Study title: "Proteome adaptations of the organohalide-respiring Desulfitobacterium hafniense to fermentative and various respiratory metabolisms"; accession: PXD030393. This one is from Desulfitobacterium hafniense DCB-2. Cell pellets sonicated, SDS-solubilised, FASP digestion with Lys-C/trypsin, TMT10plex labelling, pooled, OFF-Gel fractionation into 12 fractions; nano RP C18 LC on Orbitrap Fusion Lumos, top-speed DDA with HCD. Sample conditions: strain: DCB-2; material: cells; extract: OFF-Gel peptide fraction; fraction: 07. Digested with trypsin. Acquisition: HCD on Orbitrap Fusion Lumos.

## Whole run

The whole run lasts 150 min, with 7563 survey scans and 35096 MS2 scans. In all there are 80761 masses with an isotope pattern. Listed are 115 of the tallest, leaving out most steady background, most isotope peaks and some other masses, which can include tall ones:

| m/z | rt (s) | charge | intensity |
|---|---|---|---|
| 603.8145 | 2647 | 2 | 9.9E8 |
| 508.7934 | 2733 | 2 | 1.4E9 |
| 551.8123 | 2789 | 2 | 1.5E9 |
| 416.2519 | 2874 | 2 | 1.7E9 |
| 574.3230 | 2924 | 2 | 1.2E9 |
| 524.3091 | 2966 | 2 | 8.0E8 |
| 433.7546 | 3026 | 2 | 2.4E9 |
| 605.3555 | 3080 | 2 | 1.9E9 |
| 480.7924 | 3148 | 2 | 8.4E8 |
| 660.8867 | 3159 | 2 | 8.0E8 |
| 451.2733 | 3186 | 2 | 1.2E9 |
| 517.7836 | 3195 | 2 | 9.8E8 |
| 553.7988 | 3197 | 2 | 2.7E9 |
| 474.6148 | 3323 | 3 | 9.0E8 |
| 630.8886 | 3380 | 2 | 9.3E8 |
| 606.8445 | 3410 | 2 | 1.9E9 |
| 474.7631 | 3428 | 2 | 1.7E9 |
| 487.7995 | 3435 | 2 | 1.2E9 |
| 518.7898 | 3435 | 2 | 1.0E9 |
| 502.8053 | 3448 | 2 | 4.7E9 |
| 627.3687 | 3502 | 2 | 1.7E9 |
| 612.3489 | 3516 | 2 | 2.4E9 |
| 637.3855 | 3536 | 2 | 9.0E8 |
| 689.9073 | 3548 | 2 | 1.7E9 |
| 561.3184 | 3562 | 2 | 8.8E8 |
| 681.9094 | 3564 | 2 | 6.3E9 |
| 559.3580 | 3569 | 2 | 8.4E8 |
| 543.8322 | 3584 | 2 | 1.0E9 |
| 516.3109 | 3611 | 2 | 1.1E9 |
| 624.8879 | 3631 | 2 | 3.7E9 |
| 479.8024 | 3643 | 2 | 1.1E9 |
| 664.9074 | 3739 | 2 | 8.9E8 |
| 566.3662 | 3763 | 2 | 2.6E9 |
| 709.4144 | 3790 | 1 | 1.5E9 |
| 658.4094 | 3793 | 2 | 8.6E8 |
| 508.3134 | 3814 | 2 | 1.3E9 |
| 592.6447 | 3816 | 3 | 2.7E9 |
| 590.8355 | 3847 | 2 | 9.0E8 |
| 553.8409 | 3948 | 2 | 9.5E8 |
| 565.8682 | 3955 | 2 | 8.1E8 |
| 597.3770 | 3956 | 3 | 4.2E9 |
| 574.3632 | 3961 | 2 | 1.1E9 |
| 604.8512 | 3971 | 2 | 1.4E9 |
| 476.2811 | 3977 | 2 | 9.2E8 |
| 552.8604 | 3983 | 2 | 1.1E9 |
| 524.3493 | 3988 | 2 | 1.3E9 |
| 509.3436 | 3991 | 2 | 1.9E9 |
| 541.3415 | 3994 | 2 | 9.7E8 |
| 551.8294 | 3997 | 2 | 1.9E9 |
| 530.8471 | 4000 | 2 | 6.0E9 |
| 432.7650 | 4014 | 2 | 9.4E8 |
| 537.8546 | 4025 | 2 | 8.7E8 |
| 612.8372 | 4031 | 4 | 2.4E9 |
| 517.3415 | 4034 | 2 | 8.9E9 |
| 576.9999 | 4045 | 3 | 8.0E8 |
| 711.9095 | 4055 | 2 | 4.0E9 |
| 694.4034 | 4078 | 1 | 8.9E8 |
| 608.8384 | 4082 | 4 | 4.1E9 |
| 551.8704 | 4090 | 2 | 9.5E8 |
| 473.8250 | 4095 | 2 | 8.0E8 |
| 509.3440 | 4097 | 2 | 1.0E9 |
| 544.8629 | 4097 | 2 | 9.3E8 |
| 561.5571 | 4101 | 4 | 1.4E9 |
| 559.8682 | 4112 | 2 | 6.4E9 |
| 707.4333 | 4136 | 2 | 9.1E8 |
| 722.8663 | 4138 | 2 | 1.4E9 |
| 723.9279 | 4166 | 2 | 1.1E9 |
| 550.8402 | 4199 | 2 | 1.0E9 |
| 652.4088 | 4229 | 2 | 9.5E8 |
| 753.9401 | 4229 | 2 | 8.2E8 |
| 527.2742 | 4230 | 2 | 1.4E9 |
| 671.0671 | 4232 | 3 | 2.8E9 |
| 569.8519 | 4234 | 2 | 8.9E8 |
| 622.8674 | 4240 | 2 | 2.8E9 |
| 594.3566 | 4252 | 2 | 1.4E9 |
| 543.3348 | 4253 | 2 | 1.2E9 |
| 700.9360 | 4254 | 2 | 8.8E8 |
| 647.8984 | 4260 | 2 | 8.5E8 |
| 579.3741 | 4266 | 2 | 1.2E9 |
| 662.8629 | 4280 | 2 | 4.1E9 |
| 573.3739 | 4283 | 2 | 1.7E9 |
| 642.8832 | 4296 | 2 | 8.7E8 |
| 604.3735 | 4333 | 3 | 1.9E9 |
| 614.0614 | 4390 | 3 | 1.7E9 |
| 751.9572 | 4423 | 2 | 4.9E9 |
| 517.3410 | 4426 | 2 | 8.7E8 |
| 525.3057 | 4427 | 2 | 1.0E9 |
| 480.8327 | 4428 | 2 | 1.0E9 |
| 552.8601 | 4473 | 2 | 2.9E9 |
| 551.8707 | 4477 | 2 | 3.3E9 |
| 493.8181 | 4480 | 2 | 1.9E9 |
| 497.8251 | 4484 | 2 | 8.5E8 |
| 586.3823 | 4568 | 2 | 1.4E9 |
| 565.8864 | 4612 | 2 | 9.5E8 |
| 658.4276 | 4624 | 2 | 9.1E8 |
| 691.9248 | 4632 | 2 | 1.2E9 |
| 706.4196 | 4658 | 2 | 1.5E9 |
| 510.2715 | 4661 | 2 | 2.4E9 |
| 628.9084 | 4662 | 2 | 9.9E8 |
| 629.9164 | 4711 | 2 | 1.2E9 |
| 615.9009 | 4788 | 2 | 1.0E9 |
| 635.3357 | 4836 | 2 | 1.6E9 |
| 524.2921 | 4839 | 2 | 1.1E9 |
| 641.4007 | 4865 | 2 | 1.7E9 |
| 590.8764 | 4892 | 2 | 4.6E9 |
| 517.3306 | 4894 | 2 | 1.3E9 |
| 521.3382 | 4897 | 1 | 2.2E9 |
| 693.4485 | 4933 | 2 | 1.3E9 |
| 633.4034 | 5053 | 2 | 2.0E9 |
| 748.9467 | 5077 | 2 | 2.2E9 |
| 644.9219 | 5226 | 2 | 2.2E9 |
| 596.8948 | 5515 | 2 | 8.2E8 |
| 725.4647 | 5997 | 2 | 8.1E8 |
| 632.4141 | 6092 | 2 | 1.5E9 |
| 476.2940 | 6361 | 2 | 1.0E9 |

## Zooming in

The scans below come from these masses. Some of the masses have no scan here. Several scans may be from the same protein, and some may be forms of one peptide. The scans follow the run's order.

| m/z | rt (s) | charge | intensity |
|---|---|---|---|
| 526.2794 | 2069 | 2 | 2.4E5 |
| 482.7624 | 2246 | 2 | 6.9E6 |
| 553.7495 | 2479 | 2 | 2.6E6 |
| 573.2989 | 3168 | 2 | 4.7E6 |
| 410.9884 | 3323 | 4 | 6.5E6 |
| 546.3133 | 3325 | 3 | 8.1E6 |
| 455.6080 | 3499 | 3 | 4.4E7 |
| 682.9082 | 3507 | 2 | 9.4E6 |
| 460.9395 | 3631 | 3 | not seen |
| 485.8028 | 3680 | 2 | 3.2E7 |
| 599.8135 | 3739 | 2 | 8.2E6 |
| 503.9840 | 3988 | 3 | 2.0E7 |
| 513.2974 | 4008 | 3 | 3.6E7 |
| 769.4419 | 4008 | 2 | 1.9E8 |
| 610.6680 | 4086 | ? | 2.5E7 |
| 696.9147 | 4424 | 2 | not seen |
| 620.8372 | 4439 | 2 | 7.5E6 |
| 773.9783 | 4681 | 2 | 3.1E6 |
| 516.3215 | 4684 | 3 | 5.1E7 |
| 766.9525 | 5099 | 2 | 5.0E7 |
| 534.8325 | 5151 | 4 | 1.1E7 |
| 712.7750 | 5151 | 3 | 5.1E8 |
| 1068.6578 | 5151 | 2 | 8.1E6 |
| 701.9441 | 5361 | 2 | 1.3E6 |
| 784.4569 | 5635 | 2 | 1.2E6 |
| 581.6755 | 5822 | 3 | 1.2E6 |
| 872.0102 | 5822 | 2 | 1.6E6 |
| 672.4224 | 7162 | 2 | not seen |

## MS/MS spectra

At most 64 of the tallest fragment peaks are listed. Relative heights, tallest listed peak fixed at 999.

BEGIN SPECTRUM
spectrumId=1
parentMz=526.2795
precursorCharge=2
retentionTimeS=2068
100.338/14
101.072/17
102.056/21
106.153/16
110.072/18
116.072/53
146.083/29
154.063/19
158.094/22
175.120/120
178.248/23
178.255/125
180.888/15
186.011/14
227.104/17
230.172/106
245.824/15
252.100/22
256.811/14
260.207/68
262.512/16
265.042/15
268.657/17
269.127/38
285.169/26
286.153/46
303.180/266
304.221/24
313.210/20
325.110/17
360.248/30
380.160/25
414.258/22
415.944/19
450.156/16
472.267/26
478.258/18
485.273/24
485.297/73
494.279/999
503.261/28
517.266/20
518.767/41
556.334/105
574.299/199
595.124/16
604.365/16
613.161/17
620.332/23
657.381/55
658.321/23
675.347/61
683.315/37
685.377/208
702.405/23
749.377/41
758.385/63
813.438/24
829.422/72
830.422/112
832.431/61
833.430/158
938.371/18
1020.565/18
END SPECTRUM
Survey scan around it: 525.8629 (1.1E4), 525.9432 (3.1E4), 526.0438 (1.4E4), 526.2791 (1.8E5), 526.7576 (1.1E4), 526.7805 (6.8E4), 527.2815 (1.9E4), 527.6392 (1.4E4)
Possible sequences:
1) [TMT6plex]-M[Oxidation]TAAEQR | 99%
From: Trigger factor 1 (tig1, Q24SJ8)
Peaks accounted for: 101.07 Imm-Q; 102.06 Imm-E; 158.09 y1-17; 175.12 y1; 230.17 intact tag; 285.17 y2-18; 286.15 y2-17; 303.18 y2; 414.26 b2-64; 478.26 b2; 485.30 b3-64; 494.28 p-64^2+; 503.26 y4; 556.33 b4-64; 574.30 y5; 620.33 b4; 658.32 y6-17; 675.35 y6; 685.38 b5-64; 749.38 b5; 813.44 b6-64

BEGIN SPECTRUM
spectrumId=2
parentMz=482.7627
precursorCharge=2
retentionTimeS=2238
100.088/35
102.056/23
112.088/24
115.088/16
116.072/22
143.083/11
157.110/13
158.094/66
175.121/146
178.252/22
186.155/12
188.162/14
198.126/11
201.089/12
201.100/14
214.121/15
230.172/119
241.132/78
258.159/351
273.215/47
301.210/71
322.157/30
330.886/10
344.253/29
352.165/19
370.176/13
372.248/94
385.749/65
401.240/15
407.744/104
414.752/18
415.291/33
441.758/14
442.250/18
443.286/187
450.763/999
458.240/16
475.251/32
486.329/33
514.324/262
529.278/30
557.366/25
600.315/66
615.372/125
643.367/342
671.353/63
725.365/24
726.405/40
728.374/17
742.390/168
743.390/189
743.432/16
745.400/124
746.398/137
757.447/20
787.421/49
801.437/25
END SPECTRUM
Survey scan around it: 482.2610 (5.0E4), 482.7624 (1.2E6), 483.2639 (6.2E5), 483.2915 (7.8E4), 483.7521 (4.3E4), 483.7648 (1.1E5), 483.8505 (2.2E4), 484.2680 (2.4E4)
Possible sequences:
1) [TMT6plex]-AAAAEM[Oxidation]R | 99%
From: ATP-dependent helicase/nuclease subunit A (addA, B8FXD7)
Peaks accounted for: 102.06 Imm-E; 112.09 Imm-R-17; 157.11 y1-18; 158.09 y1-17; 175.12 y1; 214.12 int(AAA); 230.17 intact tag; 258.16 y2-64; 273.22 a1; 301.21 b1; 322.16 y2; 344.25 a2; 372.25 b2; 415.29 a3; 443.29 b3; 450.76 p-64^2+; 458.24 y4-64; 486.33 a4; 514.32 b4; 529.28 y5-64; 600.32 y6-64; 615.37 a5; 643.37 b5; 726.41 b6-64

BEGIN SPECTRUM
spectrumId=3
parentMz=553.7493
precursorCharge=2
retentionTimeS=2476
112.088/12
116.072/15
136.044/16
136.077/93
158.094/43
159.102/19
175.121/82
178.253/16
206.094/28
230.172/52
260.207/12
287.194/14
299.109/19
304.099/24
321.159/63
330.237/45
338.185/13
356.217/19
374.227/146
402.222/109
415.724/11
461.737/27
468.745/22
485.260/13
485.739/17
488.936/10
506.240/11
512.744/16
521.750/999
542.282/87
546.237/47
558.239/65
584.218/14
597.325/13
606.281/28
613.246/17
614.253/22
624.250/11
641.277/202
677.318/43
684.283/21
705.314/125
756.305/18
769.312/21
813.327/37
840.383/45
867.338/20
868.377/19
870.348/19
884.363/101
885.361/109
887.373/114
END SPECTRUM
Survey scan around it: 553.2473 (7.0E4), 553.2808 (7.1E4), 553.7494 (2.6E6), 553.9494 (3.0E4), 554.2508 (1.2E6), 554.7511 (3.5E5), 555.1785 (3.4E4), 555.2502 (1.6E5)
Possible sequences:
1) [TMT6plex]-GDM[Oxidation]GM[Dioxidation]YR | 90%
From: Trigger factor 1 (tig1, Q24SJ8)
Peaks accounted for: 112.09 Imm-R-17; 136.08 Imm-Y; 158.09 y1-17; 175.12 y1; 230.17 intact tag; 287.19 b1; 321.16 y2-17; 338.19 y2; 374.23 a2; 402.22 b2; 485.26 b3-64; 521.75 p-64^2+; 542.28 b4-64; 558.24 y4; 606.28 b4; 641.28 y5-64; 705.31 b5-64; 756.31 y6-64; 769.31 b5; 868.38 b6-64

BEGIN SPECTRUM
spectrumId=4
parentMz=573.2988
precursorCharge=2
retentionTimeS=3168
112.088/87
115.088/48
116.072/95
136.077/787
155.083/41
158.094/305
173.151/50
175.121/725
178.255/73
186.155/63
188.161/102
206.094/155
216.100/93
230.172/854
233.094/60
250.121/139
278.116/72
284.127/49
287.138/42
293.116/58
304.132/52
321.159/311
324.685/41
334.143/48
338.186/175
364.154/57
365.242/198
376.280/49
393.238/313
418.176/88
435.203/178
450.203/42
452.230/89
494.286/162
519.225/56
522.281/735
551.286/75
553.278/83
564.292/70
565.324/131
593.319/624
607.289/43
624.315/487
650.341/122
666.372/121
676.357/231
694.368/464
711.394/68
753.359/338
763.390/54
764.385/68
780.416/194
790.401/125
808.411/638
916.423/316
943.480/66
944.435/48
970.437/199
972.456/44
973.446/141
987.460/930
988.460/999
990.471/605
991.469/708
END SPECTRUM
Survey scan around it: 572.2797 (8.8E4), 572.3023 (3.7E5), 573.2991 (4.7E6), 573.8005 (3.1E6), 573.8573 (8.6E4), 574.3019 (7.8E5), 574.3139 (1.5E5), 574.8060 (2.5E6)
Possible sequences:
1) [TMT6plex]-YEATNYR | 99%
From: ATP-dependent helicase/nuclease subunit A (addA, B8FXD7)
Peaks accounted for: 112.09 Imm-R-17; 136.08 Imm-Y; 158.09 y1-17; 175.12 y1; 216.10 int(TN); 230.17 intact tag; 250.12 int(NY-28); 278.12 int(NY); 287.14 int(ATN); 321.16 y2-17; 338.19 y2; 365.24 a1; 393.24 b1; 435.20 y3-17; 450.20 int(ATNY); 452.23 y3; 494.29 a2; 522.28 b2; 553.28 y4; 564.29 p-18^2+; 565.32 a3; 593.32 b3; 607.29 y5-17; 624.32 y5; 666.37 a4; 676.36 b4-18; 694.37 b4; 753.36 y6; 780.42 a5; 790.40 b5-18; 808.41 b5

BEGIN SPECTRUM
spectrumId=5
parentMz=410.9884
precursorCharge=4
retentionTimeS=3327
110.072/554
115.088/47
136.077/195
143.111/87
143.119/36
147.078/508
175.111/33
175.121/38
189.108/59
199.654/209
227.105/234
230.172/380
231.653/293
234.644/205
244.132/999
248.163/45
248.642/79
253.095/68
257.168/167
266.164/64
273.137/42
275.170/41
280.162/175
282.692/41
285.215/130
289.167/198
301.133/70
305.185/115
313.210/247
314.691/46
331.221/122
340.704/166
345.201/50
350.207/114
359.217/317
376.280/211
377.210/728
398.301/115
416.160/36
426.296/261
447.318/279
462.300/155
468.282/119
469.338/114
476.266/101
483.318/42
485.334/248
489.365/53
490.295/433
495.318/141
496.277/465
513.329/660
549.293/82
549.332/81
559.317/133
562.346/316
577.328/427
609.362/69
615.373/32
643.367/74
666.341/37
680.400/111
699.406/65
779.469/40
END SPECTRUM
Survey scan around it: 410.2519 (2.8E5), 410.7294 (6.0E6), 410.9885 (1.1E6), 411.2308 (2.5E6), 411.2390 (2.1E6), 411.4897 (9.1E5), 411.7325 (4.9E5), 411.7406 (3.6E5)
Possible sequences:
1) [TMT6plex]-EHLAVYHDAK[TMT6plex] | 99%
From: Peptidase C14, ICE, catalytic subunit p20, active site (Dhaf_4147, B8FTR3)
Peaks accounted for: 110.07 Imm-H; 136.08 Imm-Y; 230.17 intact tag; 248.64 b2^2+; 305.19 b3^2+; 331.22 a1; 340.70 b4^2+; 350.21 y4^2+; 359.22 b1; 376.28 y1; 416.16 int(YHD); 447.32 y2; 468.28 a2; 496.28 b2; 562.35 y3; 609.36 b3; 680.40 b4; 699.41 y4; 779.47 b5

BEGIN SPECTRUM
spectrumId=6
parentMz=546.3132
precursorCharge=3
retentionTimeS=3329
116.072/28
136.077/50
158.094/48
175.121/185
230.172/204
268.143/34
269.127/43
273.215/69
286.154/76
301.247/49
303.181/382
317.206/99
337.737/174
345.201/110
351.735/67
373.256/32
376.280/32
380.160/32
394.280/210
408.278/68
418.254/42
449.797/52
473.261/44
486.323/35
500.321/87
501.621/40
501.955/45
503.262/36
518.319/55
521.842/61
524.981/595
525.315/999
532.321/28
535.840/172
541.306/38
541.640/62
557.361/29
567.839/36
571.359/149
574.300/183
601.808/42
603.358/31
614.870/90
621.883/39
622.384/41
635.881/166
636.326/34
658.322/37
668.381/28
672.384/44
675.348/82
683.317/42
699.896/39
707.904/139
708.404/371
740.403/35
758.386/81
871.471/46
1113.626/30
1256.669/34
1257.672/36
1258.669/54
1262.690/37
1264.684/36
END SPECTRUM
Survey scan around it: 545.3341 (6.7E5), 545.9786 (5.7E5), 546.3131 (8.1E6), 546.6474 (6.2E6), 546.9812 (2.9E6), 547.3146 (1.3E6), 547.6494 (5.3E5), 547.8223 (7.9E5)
Relative to scan 1, the neutral mass is about 585.37 Da heavier. Shared peaks include scan 1's y1, y2, y4, y5 and y6.
Possible sequences:
1) [TMT6plex]-DK[TMT6plex]LM[Oxidation]TAAEQR | 99%
From: Trigger factor 1 (tig1, Q24SJ8)
Peaks accounted for: 158.09 y1-17; 175.12 y1; 230.17 intact tag; 286.15 y2-17; 303.18 y2; 317.21 a1; 345.20 b1; 351.74 b2^2+; 408.28 b3^2+; 503.26 y4; 524.98 p-64^3+; 525.32 p-64^3+ 13C; 532.32 b5^2+; 567.84 b6^2+; 574.30 y5; 603.36 b7^2+; 658.32 y6-17; 675.35 y6; 758.39 y7-64; 871.47 y8-64

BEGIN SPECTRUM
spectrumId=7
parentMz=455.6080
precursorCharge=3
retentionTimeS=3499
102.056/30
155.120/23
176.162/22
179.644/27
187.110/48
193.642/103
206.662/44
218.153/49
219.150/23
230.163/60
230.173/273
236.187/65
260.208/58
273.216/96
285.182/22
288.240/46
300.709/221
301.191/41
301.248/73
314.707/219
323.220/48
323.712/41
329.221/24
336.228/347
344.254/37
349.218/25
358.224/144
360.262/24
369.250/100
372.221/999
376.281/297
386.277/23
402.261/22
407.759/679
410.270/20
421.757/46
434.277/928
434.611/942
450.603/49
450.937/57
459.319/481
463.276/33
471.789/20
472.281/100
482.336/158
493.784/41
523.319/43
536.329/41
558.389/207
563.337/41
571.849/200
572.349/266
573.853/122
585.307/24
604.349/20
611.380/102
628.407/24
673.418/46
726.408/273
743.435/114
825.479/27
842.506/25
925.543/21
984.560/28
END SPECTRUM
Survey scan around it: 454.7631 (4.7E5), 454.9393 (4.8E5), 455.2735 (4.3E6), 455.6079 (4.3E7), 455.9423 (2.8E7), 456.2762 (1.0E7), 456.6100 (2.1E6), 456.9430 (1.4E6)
Possible sequences:
1) [TMT6plex]-RLEDVM[Oxidation]K[TMT6plex] | 99%
From: Beta-lactamase domain protein (Dhaf_4704, B8FXU8)
Peaks accounted for: 102.06 Imm-E; 193.64 b1^2+; 230.17 intact tag; 314.71 b3^2+; 372.22 b4^2+; 376.28 y1; 386.28 b1; 421.76 b5^2+; 434.28 p-64^3+; 434.61 p-64^3+ 13C; 459.32 y2-64; 482.34 b2-17; 523.32 y2; 558.39 y3-64; 611.38 b3-17; 628.41 b3; 673.42 y4-64; 726.41 b4-17; 743.44 b4; 825.48 b5-17; 842.51 b5; 925.54 b6-64

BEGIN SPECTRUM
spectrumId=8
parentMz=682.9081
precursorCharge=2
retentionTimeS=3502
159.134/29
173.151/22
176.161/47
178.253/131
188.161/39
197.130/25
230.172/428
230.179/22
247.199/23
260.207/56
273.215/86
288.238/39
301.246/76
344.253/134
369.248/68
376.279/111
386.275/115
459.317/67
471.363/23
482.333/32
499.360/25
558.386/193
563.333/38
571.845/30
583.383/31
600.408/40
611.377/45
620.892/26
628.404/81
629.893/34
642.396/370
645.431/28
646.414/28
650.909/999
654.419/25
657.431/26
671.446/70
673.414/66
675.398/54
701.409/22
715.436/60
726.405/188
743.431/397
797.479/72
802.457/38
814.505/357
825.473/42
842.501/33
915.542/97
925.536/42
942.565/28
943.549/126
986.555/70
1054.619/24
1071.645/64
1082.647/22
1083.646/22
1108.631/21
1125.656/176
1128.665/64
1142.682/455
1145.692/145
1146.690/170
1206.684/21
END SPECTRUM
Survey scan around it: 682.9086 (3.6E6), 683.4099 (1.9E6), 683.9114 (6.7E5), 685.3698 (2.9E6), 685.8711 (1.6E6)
Same neutral mass as scan 7, in a different charge state and at about the same time. The peaks in common include scan 7's b1, b3, b4, b5 and y1.
Possible sequences:
1) [TMT6plex]-RLEDVM[Oxidation]K[TMT6plex] | 99%
From: Beta-lactamase domain protein (Dhaf_4704, B8FXU8)
Peaks accounted for: 230.17 intact tag; 376.28 y1; 386.28 b1; 459.32 y2-64; 471.36 a2; 482.33 b2-17; 499.36 b2; 558.39 y3-64; 600.41 a3; 611.38 b3-17; 628.40 b3; 650.91 p-64^2+; 673.41 y4-64; 715.44 a4; 726.41 b4-17; 743.43 b4; 802.46 y5-64; 814.51 a5; 825.47 b5-17; 842.50 b5; 915.54 y6-64; 925.54 b6-64

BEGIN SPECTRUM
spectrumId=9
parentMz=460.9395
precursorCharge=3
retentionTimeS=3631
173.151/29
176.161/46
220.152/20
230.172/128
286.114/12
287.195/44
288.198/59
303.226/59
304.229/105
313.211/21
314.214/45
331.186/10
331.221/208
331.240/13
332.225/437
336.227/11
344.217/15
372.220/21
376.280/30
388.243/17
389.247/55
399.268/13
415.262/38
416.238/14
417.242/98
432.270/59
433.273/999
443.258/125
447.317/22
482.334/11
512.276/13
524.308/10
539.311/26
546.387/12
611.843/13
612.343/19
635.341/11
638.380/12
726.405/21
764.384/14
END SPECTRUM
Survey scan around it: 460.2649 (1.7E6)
Possible sequences:
1) [TMT6plex]-RLEDVM[Dioxidation]K[TMT6plex] | 30%
2) another sequence or form | 70%
From: Beta-lactamase domain protein (Dhaf_4704, B8FXU8), if the peptide is right
Peaks accounted for: 230.17 intact tag; 372.22 b4^2+; 376.28 y1; 482.33 b2-17; 539.31 y2; 638.38 y3; 726.41 b4-17

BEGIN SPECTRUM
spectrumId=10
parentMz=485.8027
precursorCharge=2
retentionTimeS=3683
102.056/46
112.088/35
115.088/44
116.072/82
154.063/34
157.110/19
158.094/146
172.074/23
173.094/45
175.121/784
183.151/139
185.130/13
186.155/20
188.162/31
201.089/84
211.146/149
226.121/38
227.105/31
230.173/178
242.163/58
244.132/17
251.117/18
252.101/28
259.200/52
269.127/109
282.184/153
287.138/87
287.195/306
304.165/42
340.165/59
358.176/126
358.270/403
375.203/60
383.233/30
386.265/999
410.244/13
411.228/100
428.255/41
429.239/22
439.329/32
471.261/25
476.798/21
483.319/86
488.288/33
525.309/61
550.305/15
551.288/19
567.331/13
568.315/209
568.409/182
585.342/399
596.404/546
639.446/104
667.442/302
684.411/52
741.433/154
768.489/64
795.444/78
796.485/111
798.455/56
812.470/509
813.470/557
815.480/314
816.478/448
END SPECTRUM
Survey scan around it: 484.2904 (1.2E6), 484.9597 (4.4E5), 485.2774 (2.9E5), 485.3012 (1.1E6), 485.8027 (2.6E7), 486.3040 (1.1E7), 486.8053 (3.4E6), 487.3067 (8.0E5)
Possible sequences:
1) [TMT6plex]-GVPLAER | 99%
From: Bifunctional protein PyrR (pyrR, B8FT14)
Peaks accounted for: 102.06 Imm-E; 112.09 Imm-R-17; 157.11 y1-18; 158.09 y1-17; 173.09 int(AE-28); 175.12 y1; 183.15 int(PL-28); 185.13 int(LA); 201.09 int(AE); 211.15 int(PL); 230.17 intact tag; 259.20 a1; 282.18 int(PLA); 287.14 y2-17; 287.20 b1; 304.17 y2; 358.18 y3-17; 358.27 a2; 375.20 y3; 386.27 b2; 411.23 int(PLAE); 471.26 y4-17; 476.80 p-18^2+; 483.32 b3; 488.29 y4; 567.33 y5-18; 568.32 y5-17; 568.41 a4; 585.34 y5; 596.40 b4; 639.45 a5; 667.44 b5; 684.41 y6; 768.49 a6; 796.49 b6

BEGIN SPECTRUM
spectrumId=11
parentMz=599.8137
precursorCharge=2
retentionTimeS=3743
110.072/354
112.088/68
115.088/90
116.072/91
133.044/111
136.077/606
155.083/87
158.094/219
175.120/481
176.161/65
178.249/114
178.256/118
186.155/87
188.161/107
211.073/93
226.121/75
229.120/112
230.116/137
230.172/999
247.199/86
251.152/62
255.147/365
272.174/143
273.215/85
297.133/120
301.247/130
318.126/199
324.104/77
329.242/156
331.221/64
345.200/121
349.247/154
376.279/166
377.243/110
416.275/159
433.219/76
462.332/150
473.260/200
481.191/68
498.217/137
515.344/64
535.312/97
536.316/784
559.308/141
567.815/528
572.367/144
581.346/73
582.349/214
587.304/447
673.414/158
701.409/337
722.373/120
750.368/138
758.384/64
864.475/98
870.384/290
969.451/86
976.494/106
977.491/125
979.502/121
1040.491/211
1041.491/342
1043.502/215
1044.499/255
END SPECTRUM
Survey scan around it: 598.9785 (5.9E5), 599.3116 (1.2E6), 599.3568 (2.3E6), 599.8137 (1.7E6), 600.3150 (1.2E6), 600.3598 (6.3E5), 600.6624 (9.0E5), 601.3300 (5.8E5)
Possible sequences:
1) [TMT6plex]-VSVGEYC[Carbamidomethyl]R | 99%
From: Peptidase C14, ICE, catalytic subunit p20, active site (Dhaf_4147, B8FTR3)
Peaks accounted for: 112.09 Imm-R-17; 133.04 Imm-C(cam); 136.08 Imm-Y; 158.09 y1-17; 175.12 y1; 230.17 intact tag; 301.25 a1; 318.13 y2-17; 329.24 b1; 416.28 b2; 481.19 y3-17; 498.22 y3; 515.34 b3; 572.37 b4; 673.41 a5; 701.41 b5; 864.48 b6; 870.38 y7

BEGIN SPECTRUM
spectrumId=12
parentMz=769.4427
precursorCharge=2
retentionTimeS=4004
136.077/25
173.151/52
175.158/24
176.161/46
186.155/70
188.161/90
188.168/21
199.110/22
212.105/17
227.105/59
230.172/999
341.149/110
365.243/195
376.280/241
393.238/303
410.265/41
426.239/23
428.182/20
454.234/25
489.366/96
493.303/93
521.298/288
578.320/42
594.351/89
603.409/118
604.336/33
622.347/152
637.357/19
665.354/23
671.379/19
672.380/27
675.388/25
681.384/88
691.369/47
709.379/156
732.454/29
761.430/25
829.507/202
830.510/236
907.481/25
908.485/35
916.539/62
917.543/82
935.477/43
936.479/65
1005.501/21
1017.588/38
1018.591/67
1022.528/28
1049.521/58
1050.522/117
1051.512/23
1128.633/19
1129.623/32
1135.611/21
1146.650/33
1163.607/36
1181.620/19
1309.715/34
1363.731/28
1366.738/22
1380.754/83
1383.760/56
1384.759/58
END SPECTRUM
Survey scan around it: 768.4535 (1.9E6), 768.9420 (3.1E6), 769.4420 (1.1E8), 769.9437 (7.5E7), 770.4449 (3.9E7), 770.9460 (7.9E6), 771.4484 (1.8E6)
Possible sequences:
1) [TMT6plex]-YQTSPENLK[TMT6plex] | 99%
From: Trigger factor 1 (tig1, Q24SJ8)
Peaks accounted for: 136.08 Imm-Y; 199.11 int(PE-28); 227.11 int(PE); 230.17 intact tag; 341.15 int(PEN); 365.24 a1; 376.28 y1; 393.24 b1; 428.18 int(SPEN); 454.23 int(PENL); 489.37 y2; 493.30 a2; 521.30 b2; 594.35 a3; 603.41 y3; 604.34 b3-18; 622.35 b3; 681.38 a4; 691.37 b4-18; 709.38 b4; 732.45 y4; 829.51 y5; 907.48 a6; 916.54 y6; 935.48 b6; 1017.59 y7; 1049.52 b7

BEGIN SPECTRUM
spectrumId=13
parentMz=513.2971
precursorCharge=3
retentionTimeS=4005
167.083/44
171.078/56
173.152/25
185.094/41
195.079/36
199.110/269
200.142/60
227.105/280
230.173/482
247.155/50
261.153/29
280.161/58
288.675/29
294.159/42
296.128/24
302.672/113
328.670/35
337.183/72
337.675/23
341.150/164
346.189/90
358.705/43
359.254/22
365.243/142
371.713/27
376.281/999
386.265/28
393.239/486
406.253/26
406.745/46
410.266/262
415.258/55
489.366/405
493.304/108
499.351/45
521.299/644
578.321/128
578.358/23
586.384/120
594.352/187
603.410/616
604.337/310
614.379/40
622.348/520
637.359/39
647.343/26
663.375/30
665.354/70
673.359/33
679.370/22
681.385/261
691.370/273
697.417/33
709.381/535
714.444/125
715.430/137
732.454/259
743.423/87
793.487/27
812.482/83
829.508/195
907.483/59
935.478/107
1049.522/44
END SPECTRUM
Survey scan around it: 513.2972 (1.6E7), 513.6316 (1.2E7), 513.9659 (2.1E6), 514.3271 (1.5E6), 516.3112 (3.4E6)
Same neutral mass as scan 12, in a different charge state and at about the same time. The peaks in common include that scan's b4, b6, b7, y1, y2, y3, y4 and y5.
Possible sequences:
1) [TMT6plex]-YQTSPENLK[TMT6plex] | 99%
From: Trigger factor 1 (tig1, Q24SJ8)
Peaks accounted for: 167.08 int(SP-18); 185.09 int(SP); 199.11 int(PE-28); 227.11 int(PE); 230.17 intact tag; 341.15 int(PEN); 359.25 y1-17; 365.24 a1; 376.28 y1; 393.24 b1; 406.25 y5-18^2+; 406.75 y5-17^2+; 415.26 y5^2+; 489.37 y2; 493.30 a2; 521.30 b2; 586.38 y3-17; 594.35 a3; 603.41 y3; 604.34 b3-18; 622.35 b3; 681.39 a4; 691.37 b4-18; 709.38 b4; 714.44 y4-18; 715.43 y4-17; 732.45 y4; 812.48 y5-17; 829.51 y5; 907.48 a6; 935.48 b6; 1049.52 b7

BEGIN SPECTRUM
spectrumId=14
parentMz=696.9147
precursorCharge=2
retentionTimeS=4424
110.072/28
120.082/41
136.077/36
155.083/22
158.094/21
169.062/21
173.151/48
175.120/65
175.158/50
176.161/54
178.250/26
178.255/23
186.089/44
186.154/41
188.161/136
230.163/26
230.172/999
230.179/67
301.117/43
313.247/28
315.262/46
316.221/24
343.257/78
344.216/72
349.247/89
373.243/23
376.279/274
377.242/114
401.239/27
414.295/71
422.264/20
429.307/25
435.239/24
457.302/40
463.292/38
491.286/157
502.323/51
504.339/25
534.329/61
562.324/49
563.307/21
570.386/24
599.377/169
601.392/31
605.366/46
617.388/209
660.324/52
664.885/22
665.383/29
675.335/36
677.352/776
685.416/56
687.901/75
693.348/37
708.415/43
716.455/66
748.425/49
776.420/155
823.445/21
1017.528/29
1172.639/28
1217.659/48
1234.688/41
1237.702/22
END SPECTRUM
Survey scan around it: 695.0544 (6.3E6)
Possible sequences:
1) [TMT6plex]-NLLDSTSGK[TMT6plex] | 90%
From: ATP-dependent helicase/nuclease subunit A (addA, B8FXD7)
Peaks accounted for: 230.17 intact tag; 316.22 a1; 344.22 b1; 376.28 y1; 429.31 a2; 457.30 b2; 502.32 y3-18; 570.39 b3; 685.42 b4; 708.42 y5; 823.45 y6

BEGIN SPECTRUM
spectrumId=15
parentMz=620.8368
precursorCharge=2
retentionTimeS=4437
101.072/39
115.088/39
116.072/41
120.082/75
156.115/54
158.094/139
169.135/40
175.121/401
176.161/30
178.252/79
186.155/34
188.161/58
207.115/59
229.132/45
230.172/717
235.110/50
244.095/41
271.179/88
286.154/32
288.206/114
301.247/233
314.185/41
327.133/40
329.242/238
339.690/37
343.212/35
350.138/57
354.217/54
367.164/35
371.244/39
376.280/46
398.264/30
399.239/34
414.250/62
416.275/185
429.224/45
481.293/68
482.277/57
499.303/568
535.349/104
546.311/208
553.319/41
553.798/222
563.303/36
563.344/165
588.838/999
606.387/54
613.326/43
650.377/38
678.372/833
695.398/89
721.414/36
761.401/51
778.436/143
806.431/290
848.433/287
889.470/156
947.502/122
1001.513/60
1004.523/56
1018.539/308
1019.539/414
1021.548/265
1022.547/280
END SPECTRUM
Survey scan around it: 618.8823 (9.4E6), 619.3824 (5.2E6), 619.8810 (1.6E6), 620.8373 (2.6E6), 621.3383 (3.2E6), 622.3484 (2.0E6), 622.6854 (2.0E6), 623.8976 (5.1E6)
Possible sequences:
1) [TMT6plex]-VSFDQM[Oxidation]LR | 99%
From: Peptidase C14, ICE, catalytic subunit p20, active site (Dhaf_4147, B8FTR3)
Peaks accounted for: 101.07 Imm-Q; 120.08 Imm-F; 158.09 y1-17; 175.12 y1; 230.17 intact tag; 271.18 y2-17; 288.21 y2; 301.25 a1; 329.24 b1; 350.14 int(SFD); 371.24 y3-64; 398.26 b2-18; 416.28 b2; 499.30 y4-64; 535.35 a3; 563.30 y4; 563.34 b3; 588.84 p-64^2+; 650.38 a4; 678.37 b4; 761.40 y6-64; 778.44 a5; 806.43 b5; 848.43 y7-64; 889.47 b6-64

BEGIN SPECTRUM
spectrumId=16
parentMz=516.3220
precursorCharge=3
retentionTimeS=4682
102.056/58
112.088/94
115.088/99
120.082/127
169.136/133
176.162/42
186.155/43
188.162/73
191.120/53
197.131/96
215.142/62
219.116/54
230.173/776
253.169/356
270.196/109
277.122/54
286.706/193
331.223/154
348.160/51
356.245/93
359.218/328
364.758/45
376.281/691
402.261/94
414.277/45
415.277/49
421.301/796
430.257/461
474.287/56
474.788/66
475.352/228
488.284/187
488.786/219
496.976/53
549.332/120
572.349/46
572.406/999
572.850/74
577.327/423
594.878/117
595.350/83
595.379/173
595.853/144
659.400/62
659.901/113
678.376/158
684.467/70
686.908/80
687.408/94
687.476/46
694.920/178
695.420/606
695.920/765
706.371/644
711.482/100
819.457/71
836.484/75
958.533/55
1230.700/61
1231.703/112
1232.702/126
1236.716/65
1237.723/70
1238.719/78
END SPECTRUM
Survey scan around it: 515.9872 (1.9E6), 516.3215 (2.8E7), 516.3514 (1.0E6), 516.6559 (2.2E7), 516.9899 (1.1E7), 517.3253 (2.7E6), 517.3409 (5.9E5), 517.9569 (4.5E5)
Possible sequences:
1) [TMT6plex]-EAFELRPVK[TMT6plex] | 99%
From: Ribonuclease PH (rph, B8FVJ2)
Peaks accounted for: 102.06 Imm-E; 112.09 Imm-R-17; 120.08 Imm-F; 169.14 int(PV-28); 191.12 int(AF-28); 197.13 int(PV); 219.12 int(AF); 230.17 intact tag; 270.20 int(LR); 277.12 int(FE); 286.71 y3^2+; 331.22 a1; 348.16 int(AFE); 356.25 y4-17^2+; 359.22 b1; 364.76 y4^2+; 376.28 y1; 402.26 a2; 421.30 y5^2+; 430.26 b2; 475.35 y2; 488.28 b6^2+; 488.79 b6^2+ 13C; 549.33 a3; 572.41 y3; 577.33 b3; 594.88 y8^2+; 678.38 a4; 706.37 b4; 711.48 y4-17; 819.46 b5; 958.53 b6-17

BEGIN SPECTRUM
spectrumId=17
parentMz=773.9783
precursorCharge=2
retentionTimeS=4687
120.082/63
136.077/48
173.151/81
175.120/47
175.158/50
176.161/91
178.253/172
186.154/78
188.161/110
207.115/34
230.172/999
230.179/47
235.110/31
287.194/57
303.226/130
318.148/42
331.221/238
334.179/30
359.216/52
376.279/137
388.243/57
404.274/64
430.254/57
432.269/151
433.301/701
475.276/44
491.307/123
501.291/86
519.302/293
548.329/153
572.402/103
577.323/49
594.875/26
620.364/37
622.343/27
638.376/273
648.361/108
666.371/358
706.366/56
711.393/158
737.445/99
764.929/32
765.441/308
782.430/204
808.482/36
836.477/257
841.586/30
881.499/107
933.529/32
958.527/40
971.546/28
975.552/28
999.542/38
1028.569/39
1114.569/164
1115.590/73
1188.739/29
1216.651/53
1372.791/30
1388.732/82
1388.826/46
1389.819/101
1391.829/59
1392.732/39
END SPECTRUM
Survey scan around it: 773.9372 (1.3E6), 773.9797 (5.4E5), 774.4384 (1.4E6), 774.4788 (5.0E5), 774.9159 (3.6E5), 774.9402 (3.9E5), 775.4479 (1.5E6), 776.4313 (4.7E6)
Same neutral mass as scan 16, at another charge and at about the same time. Recurring here: that scan's b1, b2, b3, b4, y1, y3 and y8^2+.
Possible sequences:
1) [TMT6plex]-EAFELRPVK[TMT6plex] | 90%
From: Ribonuclease PH (rph, B8FVJ2)
Peaks accounted for: 120.08 Imm-F; 230.17 intact tag; 331.22 a1; 359.22 b1; 376.28 y1; 430.25 b2; 572.40 y3; 577.32 b3; 594.88 y8^2+; 706.37 b4; 841.59 y5; 958.53 b6-17; 975.55 b6; 1188.74 y8
Probably mixed in: [TMT6plex]-TTSFVAYDGK[TMT6plex], charge 2, m/z 773.94; its peaks: 432.27 b2; 433.30 y2; 519.30 b3; 548.33 y3; 666.37 b4; 711.39 y4; 765.44 b5; 782.43 y5; 836.48 b6; 881.50 y6; 999.54 b7; 1028.57 y7; 1114.57 b8; 1216.65 y9

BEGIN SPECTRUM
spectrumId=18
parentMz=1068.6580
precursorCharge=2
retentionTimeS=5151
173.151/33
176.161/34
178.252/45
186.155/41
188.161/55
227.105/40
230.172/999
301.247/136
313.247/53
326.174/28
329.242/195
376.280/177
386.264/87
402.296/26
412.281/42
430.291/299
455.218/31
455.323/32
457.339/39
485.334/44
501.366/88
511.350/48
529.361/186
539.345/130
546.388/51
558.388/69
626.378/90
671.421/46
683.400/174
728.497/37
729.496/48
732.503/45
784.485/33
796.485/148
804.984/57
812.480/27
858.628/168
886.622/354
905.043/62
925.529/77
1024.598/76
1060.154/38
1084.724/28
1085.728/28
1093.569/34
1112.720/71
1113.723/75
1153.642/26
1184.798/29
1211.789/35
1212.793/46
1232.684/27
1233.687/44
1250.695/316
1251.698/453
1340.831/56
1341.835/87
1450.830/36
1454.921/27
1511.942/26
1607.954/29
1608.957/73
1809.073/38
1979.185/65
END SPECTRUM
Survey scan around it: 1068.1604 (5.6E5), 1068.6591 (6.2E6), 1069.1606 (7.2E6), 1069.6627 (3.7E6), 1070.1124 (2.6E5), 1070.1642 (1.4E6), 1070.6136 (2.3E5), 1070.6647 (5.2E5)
Possible sequences:
1) [TMT6plex]-VTVK[TMT6plex]PEVELGSYK[TMT6plex] | 99%
From: Trigger factor 1 (tig1, Q24SJ8)
Peaks accounted for: 227.11 int(PE); 230.17 intact tag; 301.25 a1; 326.17 int(PEV); 329.24 b1; 376.28 y1; 402.30 a2; 412.28 b2-18; 430.29 b2; 455.22 int(PEVE); 455.32 int(K[TMT6plex]P); 457.34 int(VK[TMT6plex]); 501.37 a3; 511.35 b3-18; 529.36 b3; 539.35 y2; 558.39 int(TVK[TMT6plex]); 626.38 y3; 683.40 y4; 796.49 y5; 858.63 a4; 886.62 b4; 925.53 y6; 1024.60 y7; 1060.15 p-17^2+; 1084.72 a6; 1085.73 a6 13C; 1112.72 b6; 1113.72 b6 13C; 1153.64 y8; 1211.79 b7; 1212.79 b7 13C; 1232.68 y9-18; 1250.70 y9; 1251.70 y9 13C; 1340.83 b8; 1341.84 b8 13C; 1607.95 y10

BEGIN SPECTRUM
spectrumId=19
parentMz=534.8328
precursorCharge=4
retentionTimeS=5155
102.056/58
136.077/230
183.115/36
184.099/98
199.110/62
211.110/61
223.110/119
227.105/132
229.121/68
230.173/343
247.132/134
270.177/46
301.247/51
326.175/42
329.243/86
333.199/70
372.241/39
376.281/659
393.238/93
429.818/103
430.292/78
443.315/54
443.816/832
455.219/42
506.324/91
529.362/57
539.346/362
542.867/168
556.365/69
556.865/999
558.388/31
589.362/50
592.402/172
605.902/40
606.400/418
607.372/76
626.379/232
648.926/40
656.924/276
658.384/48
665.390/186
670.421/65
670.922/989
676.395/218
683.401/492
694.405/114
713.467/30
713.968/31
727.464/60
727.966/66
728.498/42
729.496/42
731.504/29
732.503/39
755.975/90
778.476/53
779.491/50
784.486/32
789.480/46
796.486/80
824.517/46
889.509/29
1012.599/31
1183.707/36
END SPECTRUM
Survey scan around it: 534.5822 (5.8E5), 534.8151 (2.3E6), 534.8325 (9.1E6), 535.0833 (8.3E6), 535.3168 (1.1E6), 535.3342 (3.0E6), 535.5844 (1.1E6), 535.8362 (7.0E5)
Same neutral mass as scan 18, in a different charge state and at about the same time. The peaks in common include scan 18's b1, b2, b3, y1, y2, y3, y4 and y5.
Possible sequences:
1) [TMT6plex]-VTVK[TMT6plex]PEVELGSYK[TMT6plex] | 99%
From: Trigger factor 1 (tig1, Q24SJ8)
Peaks accounted for: 102.06 Imm-E; 136.08 Imm-Y; 199.11 int(PE-28); 211.11 int(EV-18); 227.11 int(PE); 229.12 int(EV); 230.17 intact tag; 270.18 y2^2+; 301.25 a1; 326.18 int(PEV); 329.24 b1; 333.20 y4-18^2+; 376.28 y1; 430.29 b2; 443.82 b4^2+; 455.22 int(PEVE); 529.36 b3; 539.35 y2; 556.87 b6^2+; 558.39 int(TVK[TMT6plex]); 606.40 b7^2+; 626.38 y3; 665.39 y4-18; 670.92 b8^2+; 683.40 y4; 727.46 b9^2+; 727.97 b9^2+ 13C; 755.98 b10^2+; 778.48 y5-18; 796.49 y5

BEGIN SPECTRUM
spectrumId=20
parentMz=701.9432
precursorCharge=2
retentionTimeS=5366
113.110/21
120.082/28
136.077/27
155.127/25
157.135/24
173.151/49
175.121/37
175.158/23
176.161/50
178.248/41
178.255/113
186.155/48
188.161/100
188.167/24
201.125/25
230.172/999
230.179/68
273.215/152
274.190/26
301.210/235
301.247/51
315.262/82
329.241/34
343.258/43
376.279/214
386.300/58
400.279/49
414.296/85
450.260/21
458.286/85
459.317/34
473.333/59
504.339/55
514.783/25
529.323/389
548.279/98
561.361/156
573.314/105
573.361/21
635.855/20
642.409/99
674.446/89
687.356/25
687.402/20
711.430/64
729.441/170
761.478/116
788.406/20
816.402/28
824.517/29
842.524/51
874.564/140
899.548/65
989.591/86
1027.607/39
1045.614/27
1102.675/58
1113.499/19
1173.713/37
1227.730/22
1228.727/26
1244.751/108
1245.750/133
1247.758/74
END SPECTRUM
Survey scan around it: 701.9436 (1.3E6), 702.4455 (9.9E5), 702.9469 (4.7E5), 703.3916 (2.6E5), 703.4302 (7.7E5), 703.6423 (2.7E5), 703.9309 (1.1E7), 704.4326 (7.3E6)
Possible sequences:
1) [TMT6plex]-AIDLSLGQK[TMT6plex] | 99%
From: ATP-dependent helicase/nuclease subunit A (addA, B8FXD7)
Peaks accounted for: 201.13 int(LS); 230.17 intact tag; 273.22 a1; 301.21 b1; 376.28 y1; 386.30 a2; 414.30 b2; 504.34 y2; 529.32 b3; 561.36 y3; 642.41 b4; 674.45 y4; 711.43 b5-18; 729.44 b5; 761.48 y5; 824.52 b6-18; 842.52 b6; 874.56 y6; 899.55 b7; 989.59 y7; 1027.61 b8; 1102.68 y8

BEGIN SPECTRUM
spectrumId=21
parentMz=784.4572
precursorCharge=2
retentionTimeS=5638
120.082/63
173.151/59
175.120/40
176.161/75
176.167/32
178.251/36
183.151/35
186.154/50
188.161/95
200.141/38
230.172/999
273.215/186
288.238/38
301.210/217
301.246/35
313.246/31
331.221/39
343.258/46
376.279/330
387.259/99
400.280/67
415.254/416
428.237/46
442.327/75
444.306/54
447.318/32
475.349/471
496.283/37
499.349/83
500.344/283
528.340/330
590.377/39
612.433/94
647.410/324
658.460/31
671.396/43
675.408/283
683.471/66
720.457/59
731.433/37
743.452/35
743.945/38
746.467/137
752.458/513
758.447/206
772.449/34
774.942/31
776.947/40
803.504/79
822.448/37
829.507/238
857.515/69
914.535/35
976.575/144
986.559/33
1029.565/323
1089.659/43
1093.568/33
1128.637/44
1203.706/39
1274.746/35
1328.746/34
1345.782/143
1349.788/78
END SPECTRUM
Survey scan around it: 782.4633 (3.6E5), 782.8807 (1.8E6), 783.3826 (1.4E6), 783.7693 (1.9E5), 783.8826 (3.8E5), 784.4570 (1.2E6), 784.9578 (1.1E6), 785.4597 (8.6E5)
Possible sequences:
1) [TMT6plex]-ANLFM[Oxidation]VGDVK[TMT6plex] | 99%
From: ATP-dependent helicase/nuclease subunit A (addA, B8FXD7)
Peaks accounted for: 120.08 Imm-F; 230.17 intact tag; 273.22 a1; 301.21 b1; 376.28 y1; 387.26 a2; 415.25 b2; 475.35 y2; 500.34 a3; 528.34 b3; 590.38 y3; 647.41 a4; 675.41 b4; 746.47 y5; 752.46 p-64^2+; 758.45 b5-64; 822.45 b5; 829.51 y6-64; 857.52 b6-64; 914.54 b7-64; 976.58 y7-64; 1029.57 b8-64; 1089.66 y8-64; 1093.57 b8; 1128.64 b9-64; 1203.71 y9-64

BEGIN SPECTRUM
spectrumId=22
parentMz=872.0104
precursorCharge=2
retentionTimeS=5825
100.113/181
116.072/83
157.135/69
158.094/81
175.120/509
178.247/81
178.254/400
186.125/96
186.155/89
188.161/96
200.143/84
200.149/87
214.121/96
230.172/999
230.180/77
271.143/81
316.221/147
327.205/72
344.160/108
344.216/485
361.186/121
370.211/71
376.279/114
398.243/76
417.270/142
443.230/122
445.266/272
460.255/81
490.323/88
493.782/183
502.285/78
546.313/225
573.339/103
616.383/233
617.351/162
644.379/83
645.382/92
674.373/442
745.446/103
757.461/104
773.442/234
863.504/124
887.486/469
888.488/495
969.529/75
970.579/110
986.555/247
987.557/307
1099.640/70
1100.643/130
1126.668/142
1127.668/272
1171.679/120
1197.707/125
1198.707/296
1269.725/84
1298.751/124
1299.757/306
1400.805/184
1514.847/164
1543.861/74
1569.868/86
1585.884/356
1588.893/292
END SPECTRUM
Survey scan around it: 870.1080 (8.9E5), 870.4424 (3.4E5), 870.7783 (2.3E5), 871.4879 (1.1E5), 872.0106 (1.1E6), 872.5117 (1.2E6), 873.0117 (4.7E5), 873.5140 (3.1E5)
Possible sequences:
1) [TMT6plex]-NTTAGVNVIALVGER | 99%
From: Peptidase C14, ICE, catalytic subunit p20, active site (Dhaf_4147, B8FTR3)
Peaks accounted for: 158.09 y1-17; 175.12 y1; 186.13 int(VN-28); 214.12 int(VN); 230.17 intact tag; 271.14 int(GVN); 316.22 a1; 327.21 int(NVI); 344.16 y3-17; 344.22 b1; 361.19 y3; 370.21 int(GVNV); 398.24 int(NVIA); 417.27 a2; 443.23 y4-17; 445.27 b2; 460.26 y4; 546.31 b3; 573.34 y5; 617.35 b4; 644.38 y6; 674.37 b5; 745.45 a6; 757.46 y7; 773.44 b6; 863.50 p-17^2+; 887.49 b7; 888.49 b7 13C; 969.53 b8-17; 970.58 y9; 986.56 b8; 987.56 b8 13C; 1099.64 b9; 1126.67 y11; 1197.71 y12; 1298.75 y13

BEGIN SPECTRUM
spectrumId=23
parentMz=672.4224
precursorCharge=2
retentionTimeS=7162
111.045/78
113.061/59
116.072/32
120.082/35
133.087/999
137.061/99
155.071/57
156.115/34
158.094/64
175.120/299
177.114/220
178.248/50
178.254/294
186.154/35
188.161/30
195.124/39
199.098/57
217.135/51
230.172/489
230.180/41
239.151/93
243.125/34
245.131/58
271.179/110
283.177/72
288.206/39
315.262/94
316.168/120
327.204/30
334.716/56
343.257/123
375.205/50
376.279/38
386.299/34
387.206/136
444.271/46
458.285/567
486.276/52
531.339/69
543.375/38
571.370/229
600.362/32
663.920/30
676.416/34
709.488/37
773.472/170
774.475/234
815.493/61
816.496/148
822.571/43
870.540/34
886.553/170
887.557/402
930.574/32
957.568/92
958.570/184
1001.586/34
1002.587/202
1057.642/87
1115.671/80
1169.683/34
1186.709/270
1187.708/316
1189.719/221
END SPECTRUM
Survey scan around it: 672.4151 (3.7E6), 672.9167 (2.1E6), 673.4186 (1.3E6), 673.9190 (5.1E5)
Possible sequences:
1) [TMT6plex]-LDIPFAAVLR | 99%
From: ATP-dependent helicase/nuclease subunit A (addA, B8FXD7)
Peaks accounted for: 120.08 Imm-F; 158.09 y1-17; 175.12 y1; 230.17 intact tag; 271.18 y2-17; 288.21 y2; 315.26 a1; 316.17 int(PFA); 343.26 b1; 387.21 int(PFAA); 458.29 b2; 486.28 int(PFAAV); 543.38 a3; 571.37 b3; 676.42 y6; 773.47 y7; 815.49 b5; 886.55 y8; 957.57 b7; 1001.59 y9

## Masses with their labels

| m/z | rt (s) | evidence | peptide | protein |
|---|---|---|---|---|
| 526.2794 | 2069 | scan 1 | [TMT6plex]-M[Oxidation]TAAEQR | tig1 |
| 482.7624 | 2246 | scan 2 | [TMT6plex]-AAAAEM[Oxidation]R | addA |
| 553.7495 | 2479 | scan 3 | [TMT6plex]-GDM[Oxidation]GM[Dioxidation]YR | tig1 |
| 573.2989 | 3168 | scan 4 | [TMT6plex]-YEATNYR | addA |
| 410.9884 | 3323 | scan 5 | [TMT6plex]-EHLAVYHDAK[TMT6plex] | Peptidase C14, ICE, catalytic subunit p20, active site (B8FTR3) |
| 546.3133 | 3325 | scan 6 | [TMT6plex]-DK[TMT6plex]LM[Oxidation]TAAEQR | tig1 |
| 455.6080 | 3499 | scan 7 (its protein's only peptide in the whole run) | [TMT6plex]-RLEDVM[Oxidation]K[TMT6plex] | Beta-lactamase domain protein (B8FXU8) (rests on one peptide) |
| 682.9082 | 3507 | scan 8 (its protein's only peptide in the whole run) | [TMT6plex]-RLEDVM[Oxidation]K[TMT6plex] | Beta-lactamase domain protein (B8FXU8) (rests on one peptide) |
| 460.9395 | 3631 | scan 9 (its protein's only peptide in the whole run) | [TMT6plex]-RLEDVM[Dioxidation]K[TMT6plex] (only a guess) | Beta-lactamase domain protein (B8FXU8), if the peptide is right (rests on one peptide) |
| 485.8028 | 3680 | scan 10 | [TMT6plex]-GVPLAER | pyrR |
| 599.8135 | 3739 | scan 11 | [TMT6plex]-VSVGEYC[Carbamidomethyl]R | Peptidase C14, ICE, catalytic subunit p20, active site (B8FTR3) |
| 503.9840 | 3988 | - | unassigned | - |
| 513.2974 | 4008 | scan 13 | [TMT6plex]-YQTSPENLK[TMT6plex] | tig1 |
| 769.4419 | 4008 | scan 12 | [TMT6plex]-YQTSPENLK[TMT6plex] | tig1 |
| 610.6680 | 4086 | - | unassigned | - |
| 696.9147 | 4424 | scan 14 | [TMT6plex]-NLLDSTSGK[TMT6plex] | addA |
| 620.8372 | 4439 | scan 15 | [TMT6plex]-VSFDQM[Oxidation]LR | Peptidase C14, ICE, catalytic subunit p20, active site (B8FTR3) |
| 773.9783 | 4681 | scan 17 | [TMT6plex]-EAFELRPVK[TMT6plex] | rph |
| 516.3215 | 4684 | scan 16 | [TMT6plex]-EAFELRPVK[TMT6plex] | rph |
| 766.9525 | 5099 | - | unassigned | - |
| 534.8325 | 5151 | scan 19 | [TMT6plex]-VTVK[TMT6plex]PEVELGSYK[TMT6plex] | tig1 |
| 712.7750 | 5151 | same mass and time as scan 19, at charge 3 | [TMT6plex]-VTVK[TMT6plex]PEVELGSYK[TMT6plex] | tig1 |
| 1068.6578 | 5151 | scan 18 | [TMT6plex]-VTVK[TMT6plex]PEVELGSYK[TMT6plex] | tig1 |
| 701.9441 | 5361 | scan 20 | [TMT6plex]-AIDLSLGQK[TMT6plex] | addA |
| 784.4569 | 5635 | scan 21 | [TMT6plex]-ANLFM[Oxidation]VGDVK[TMT6plex] | addA |
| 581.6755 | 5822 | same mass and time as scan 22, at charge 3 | [TMT6plex]-NTTAGVNVIALVGER | Peptidase C14, ICE, catalytic subunit p20, active site (B8FTR3) |
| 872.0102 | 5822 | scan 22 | [TMT6plex]-NTTAGVNVIALVGER | Peptidase C14, ICE, catalytic subunit p20, active site (B8FTR3) |
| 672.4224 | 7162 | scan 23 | [TMT6plex]-LDIPFAAVLR | addA |

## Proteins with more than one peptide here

- Scans 1, 3, 6, 12, 13, 18 and 19: 5 peptides of Trigger factor 1 (tig1, Q24SJ8). These scans cover residues 110-122, 273-282, 389-397 and 404-410 of its 426 residues.
- Scans 2, 4, 14, 20, 21 and 23: 6 peptides of ATP-dependent helicase/nuclease subunit A (addA, B8FXD7). These scans cover residues 62-68, 435-444, 547-555, 689-698, 838-844 and 1265-1273 of its 1392 residues.
- Scans 5, 11, 15 and 22: 4 peptides of Peptidase C14, ICE, catalytic subunit p20, active site (Dhaf_4147, B8FTR3). These scans cover residues 38-45, 179-193, 372-381 and 419-426 of its 433 residues.